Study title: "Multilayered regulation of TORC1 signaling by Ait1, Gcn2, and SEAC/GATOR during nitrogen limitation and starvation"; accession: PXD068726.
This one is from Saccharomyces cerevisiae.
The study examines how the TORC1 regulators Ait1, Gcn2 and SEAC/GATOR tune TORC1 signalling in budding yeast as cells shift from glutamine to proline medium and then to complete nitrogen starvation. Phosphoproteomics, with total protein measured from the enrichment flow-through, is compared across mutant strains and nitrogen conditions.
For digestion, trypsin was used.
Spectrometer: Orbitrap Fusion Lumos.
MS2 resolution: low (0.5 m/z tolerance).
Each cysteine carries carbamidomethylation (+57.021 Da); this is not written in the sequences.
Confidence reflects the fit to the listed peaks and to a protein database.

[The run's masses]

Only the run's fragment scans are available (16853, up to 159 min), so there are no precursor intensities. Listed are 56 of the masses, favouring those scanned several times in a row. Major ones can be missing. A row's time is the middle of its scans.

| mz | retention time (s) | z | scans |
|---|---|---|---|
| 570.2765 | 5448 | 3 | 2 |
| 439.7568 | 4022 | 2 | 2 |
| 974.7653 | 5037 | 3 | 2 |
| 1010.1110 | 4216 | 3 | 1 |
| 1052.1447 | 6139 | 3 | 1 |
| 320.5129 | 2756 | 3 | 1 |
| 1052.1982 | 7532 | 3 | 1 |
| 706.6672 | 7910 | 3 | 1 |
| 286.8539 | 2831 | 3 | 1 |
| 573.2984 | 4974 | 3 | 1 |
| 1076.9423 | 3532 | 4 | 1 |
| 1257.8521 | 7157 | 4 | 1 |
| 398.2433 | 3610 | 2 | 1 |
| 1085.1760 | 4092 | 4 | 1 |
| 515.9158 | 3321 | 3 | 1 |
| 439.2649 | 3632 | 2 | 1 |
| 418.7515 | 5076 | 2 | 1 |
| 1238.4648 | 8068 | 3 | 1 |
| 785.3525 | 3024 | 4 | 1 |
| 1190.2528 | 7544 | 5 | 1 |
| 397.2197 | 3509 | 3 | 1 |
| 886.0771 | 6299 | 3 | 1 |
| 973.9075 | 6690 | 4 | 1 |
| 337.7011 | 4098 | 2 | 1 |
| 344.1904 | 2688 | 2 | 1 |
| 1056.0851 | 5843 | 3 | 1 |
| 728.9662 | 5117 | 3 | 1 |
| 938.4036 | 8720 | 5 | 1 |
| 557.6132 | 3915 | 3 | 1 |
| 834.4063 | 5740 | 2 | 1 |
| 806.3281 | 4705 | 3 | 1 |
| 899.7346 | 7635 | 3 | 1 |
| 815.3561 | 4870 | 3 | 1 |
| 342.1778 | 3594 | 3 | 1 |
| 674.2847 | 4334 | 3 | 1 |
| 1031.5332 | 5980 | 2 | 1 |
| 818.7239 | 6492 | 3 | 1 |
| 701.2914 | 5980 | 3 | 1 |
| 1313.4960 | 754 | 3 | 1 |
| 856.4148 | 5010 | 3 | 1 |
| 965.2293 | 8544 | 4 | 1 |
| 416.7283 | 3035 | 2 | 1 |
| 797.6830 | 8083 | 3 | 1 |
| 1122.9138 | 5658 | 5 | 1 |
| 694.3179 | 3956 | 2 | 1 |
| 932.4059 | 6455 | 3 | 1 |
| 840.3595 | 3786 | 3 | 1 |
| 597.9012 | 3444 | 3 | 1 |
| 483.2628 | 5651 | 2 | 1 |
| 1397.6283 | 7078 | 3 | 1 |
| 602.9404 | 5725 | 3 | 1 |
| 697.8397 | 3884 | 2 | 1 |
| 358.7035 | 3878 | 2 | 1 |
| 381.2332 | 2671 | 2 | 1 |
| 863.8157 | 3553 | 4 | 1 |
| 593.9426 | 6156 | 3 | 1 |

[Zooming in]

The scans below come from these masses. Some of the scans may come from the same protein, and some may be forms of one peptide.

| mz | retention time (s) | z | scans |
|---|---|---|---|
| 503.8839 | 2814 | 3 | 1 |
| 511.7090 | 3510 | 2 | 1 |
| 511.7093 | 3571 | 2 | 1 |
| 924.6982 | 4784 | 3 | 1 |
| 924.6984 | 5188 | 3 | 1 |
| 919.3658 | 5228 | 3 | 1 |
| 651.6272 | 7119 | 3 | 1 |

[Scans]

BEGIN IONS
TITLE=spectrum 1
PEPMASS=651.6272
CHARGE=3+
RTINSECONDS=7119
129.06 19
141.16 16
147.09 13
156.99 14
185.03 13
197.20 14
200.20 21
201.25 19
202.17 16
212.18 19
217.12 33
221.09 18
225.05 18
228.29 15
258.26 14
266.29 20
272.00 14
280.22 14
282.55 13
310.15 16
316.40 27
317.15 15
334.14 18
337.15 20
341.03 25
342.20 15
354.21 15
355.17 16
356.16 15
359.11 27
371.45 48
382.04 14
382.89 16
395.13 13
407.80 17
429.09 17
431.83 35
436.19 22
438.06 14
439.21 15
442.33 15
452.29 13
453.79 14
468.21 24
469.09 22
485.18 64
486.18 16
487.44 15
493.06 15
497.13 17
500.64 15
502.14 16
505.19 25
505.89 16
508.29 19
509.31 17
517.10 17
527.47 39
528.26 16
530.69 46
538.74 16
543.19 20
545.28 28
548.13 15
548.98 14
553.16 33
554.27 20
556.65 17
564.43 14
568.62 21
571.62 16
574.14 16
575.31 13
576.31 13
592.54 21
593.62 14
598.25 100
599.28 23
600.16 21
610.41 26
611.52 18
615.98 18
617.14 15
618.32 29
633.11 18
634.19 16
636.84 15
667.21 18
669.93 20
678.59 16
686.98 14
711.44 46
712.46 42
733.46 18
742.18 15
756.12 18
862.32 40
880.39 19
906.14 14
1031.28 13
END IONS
Peptide: S(ph)QESEDEEDIIINPVR
Match confidence: 0.75
Other contenders: SQES(ph)EDEEDIIINPVR 0.15
Source protein: Protein SIC1 (SIC1, P38634)
Marked peaks for the leading candidate:
371.45: y3
485.18: y4
486.18: y4 isotope
543.19: b5-H3PO4
598.25: y5
711.44: y6
756.12: b6

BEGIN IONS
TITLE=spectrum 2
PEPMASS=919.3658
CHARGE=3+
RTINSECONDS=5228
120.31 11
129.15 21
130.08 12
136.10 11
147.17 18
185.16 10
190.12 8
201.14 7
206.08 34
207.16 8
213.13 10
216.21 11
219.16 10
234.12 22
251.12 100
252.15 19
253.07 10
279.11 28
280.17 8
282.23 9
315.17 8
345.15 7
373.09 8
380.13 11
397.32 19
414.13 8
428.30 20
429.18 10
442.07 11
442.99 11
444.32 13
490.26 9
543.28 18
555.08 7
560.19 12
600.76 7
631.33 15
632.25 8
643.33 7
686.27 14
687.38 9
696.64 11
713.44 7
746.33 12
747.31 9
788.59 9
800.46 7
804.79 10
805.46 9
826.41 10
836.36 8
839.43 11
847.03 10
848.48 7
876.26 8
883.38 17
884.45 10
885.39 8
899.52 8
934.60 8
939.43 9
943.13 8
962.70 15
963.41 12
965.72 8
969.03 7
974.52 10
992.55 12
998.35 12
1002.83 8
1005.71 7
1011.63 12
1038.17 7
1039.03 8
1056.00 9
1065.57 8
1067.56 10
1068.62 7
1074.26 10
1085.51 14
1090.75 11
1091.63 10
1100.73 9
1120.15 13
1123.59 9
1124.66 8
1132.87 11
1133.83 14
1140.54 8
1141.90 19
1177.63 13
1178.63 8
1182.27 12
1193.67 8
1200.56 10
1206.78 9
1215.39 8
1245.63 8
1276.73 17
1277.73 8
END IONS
Peptide: MFTSTS(ph)PRNSSS(ph)LDSDHDAYYSK
Match confidence: 0.20
Other contenders: MFTSTS(ph)PRNSS(ph)SLDSDHDAYYSK 0.10; MFTS(ph)TSPRNSSS(ph)LDSDHDAYYSK 0.10; MFTSTSPRNSS(ph)S(ph)LDSDHDAYYSK 0.10
Source protein: Dicarboxylic amino acid permease (DIP5, P53388), if the peptide is right
Marked peaks for the leading candidate:
129.15: y1-H2O
136.10: Imm-Y
147.17: y1
216.21: y2-H2O
234.12: y2
251.12: a2
279.11: b2
380.13: b3
397.32: y3
543.28: y4-NH3 or y9(2+)
560.19: y4
600.76: y10(2+)
631.33: y5
713.44: b12-H2O(2+)
746.33: y6
883.38: y7
884.45: y7 isotope
962.70: y17-H3PO4(2+) or y16(2+)
998.35: y8
1011.63: y17(2+)
1085.51: y9
1200.56: y10

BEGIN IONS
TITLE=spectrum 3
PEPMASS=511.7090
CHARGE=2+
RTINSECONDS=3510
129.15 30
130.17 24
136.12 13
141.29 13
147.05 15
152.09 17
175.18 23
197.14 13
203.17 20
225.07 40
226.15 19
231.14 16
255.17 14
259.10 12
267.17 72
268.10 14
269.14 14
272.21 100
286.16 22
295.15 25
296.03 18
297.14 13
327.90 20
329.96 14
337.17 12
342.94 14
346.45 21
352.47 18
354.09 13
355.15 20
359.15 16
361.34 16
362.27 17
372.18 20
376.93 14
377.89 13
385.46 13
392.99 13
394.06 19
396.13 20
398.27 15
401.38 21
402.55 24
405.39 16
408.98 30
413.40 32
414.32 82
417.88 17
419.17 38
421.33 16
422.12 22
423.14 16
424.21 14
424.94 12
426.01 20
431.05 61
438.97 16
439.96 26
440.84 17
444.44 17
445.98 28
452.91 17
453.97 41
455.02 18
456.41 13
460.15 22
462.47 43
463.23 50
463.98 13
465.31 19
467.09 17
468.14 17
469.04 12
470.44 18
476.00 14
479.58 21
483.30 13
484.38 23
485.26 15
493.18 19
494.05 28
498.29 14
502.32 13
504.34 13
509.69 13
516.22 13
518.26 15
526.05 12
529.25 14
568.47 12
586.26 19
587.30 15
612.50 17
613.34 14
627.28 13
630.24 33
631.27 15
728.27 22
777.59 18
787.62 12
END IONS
Peptide: M(ox)FTS(ph)TSPR
Match confidence: 0.70
Other contenders: M(ox)FTSTS(ph)PR 0.20; M(ox)FTST(ph)SPR 0.05
Source protein: Dicarboxylic amino acid permease (DIP5, P53388)
Marked peaks for the leading candidate:
175.18: y1
255.17: y2-NH3
267.17: a2
272.21: y2
295.15: b2
359.15: y3
396.13: b3
462.47: prec-H3PO4(2+)
529.25: y5-H3PO4
627.28: y5
728.27: y6

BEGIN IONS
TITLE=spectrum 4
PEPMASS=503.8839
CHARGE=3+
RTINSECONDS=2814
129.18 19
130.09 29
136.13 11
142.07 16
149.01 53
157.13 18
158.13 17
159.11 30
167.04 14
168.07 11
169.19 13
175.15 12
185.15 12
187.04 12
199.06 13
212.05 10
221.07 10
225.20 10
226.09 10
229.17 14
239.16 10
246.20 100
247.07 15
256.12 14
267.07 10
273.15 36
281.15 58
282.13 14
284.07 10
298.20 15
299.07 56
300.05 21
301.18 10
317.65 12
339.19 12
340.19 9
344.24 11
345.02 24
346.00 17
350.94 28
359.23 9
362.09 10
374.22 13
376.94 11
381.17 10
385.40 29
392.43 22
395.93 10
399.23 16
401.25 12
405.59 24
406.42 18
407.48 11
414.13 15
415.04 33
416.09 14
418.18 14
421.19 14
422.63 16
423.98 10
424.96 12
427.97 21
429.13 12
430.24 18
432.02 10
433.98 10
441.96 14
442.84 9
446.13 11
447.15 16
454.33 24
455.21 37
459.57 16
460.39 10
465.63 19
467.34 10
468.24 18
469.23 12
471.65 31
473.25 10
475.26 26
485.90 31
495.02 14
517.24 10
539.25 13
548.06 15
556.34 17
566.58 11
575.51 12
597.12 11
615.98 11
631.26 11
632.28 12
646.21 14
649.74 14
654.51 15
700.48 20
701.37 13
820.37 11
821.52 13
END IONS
Peptide: NWNNNS(ph)PKNDAR
Match confidence: 0.99
Other contenders: none
Source protein: Protein SIC1 (SIC1, P38634)
Marked peaks:
159.11: Imm-W
175.15: y1
246.20: y2
273.15: a2
350.94: y6(2+)
415.04: b3
454.33: b7(2+)
471.65: prec-H3PO4(3+)
475.26: y4
575.51: b9(2+)
700.48: y6

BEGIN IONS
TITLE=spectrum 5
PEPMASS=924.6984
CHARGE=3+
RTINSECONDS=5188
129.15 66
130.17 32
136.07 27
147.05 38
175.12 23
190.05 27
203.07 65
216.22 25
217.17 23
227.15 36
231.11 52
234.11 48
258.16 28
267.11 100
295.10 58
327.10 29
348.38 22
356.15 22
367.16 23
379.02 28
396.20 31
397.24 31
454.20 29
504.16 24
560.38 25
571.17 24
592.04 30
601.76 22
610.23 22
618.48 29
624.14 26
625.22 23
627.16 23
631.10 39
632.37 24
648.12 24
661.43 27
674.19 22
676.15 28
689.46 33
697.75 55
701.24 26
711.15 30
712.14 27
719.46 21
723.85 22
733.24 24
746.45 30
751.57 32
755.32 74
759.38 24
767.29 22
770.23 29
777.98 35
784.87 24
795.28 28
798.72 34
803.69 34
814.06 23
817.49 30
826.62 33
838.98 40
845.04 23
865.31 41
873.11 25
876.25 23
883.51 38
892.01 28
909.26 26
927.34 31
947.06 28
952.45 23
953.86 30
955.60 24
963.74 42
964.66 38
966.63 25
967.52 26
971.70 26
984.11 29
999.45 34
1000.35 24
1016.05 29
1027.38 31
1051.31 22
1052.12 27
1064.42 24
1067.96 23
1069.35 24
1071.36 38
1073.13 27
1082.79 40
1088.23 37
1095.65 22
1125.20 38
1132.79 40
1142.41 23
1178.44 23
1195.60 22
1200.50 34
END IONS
Peptide: M(ox)FTS(ph)TS(ph)PRNSSSLDSDHDAYYSK
Match confidence: 0.40
Other contenders: M(ox)FTST(ph)S(ph)PRNSSSLDSDHDAYYSK 0.20
Source protein: Dicarboxylic amino acid permease (DIP5, P53388), if the peptide is right
Marked peaks for the leading candidate:
136.07: Imm-Y
147.05: y1
234.11: y2
267.11: a2
295.10: b2
396.20: b3
560.38: y4
701.24: y12(2+)
733.24: b6-H3PO4
746.45: y6
795.28: b14-H3PO4(2+)
838.98: b15-H3PO4(2+)
845.04: y15(2+)
883.51: y7
892.01: prec-H3PO4(3+)
971.70: y17(2+)
1071.36: b18(2+)
1200.50: y10

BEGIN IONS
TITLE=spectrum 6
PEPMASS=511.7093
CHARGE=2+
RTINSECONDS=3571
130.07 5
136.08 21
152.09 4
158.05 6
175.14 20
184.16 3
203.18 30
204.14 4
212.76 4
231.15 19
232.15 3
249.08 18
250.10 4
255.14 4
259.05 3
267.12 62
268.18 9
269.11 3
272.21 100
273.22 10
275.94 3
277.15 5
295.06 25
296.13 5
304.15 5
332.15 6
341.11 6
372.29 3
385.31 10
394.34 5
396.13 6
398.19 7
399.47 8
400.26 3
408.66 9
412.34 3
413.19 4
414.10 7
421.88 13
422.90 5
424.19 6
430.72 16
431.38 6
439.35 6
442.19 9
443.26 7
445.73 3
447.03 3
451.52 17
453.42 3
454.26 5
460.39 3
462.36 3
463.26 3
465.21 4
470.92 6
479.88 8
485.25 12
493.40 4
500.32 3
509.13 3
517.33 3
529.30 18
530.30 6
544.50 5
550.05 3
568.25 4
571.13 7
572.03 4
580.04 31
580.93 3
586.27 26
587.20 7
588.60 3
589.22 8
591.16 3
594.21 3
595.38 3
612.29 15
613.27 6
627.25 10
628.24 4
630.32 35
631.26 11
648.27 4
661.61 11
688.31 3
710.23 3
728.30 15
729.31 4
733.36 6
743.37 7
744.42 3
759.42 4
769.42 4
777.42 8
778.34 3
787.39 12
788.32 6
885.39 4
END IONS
Peptide: M(ox)FTSTS(ph)PR
Match confidence: 0.95
Other contenders: none
Source protein: Dicarboxylic amino acid permease (DIP5, P53388)
Marked peaks:
158.05: y1-NH3
175.14: y1
255.14: y2-NH3
267.12: a2
272.21: y2
277.15: b2-H2O
295.06: b2
341.11: y3-H3PO4
396.13: b3
442.19: y4-H3PO4
465.21: b4-H2O
529.30: y5-H3PO4
530.30: y5-H3PO4 isotope
627.25: y5
628.24: y5 isotope
630.32: y6-H3PO4
631.26: y6-H3PO4 isotope
728.30: y6
729.31: y6 isotope
777.42: y7-H3PO4
778.34: y7-H3PO4 isotope

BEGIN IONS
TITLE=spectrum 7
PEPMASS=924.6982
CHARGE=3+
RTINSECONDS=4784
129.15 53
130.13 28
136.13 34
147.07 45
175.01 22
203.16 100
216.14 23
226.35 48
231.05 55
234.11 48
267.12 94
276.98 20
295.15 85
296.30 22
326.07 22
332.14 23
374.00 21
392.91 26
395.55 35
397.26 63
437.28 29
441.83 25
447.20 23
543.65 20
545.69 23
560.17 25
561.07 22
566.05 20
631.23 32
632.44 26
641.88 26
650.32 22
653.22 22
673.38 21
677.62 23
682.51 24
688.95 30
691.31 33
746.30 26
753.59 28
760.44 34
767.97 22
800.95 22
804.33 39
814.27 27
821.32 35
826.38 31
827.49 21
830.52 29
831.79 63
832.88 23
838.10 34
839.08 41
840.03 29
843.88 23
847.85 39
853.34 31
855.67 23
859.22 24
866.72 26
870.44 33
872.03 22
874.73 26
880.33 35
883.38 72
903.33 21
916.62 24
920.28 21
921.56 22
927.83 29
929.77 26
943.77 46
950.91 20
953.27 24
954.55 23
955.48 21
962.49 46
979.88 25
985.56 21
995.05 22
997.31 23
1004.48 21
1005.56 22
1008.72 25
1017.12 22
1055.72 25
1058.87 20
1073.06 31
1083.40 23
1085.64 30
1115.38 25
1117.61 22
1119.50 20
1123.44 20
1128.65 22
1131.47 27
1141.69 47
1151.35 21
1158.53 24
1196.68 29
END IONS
Peptide: M(ox)FTSTS(ph)PRNSSS(ph)LDSDHDAYYSK
Match confidence: 0.05
Other contenders: M(ox)FTSTS(ph)PRNSS(ph)SLDSDHDAYYSK 0.05; M(ox)FTS(ph)TSPRNSSS(ph)LDSDHDAYYSK 0.05; M(ox)FTS(ph)TSPRNSS(ph)SLDSDHDAYYSK 0.05
Source protein: Dicarboxylic amino acid permease (DIP5, P53388), if the peptide is right
Marked peaks for the leading candidate:
129.15: y1-H2O
136.13: Imm-Y
147.07: y1
216.14: y2-H2O
234.11: y2
267.12: a2
295.15: b2
397.26: y3
560.17: y4
631.23: y5
653.22: b6-H3PO4
746.30: y6
839.08: b15-H3PO4(2+)
883.38: y7

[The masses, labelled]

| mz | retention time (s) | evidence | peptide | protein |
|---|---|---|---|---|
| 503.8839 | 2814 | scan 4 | NWNNNS(ph)PKNDAR | SIC1 |
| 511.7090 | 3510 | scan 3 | M(ox)FTS(ph)TSPR (site uncertain) | DIP5 |
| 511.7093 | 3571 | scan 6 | M(ox)FTSTS(ph)PR | DIP5 |
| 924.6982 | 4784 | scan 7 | M(ox)FTSTS(ph)PRNSSS(ph)LDSDHDAYYSK (only a guess) | DIP5, if the peptide is right |
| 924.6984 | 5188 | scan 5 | M(ox)FTS(ph)TS(ph)PRNSSSLDSDHDAYYSK (only a guess) | DIP5, if the peptide is right |
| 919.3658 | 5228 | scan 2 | MFTSTS(ph)PRNSSS(ph)LDSDHDAYYSK (only a guess) | DIP5, if the peptide is right |
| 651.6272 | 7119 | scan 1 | S(ph)QESEDEEDIIINPVR (site uncertain) | SIC1 |

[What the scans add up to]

- Scans 1 and 4: 2 peptides of Protein SIC1 (SIC1, P38634). These scans cover residues 186-213 of its 284 residues.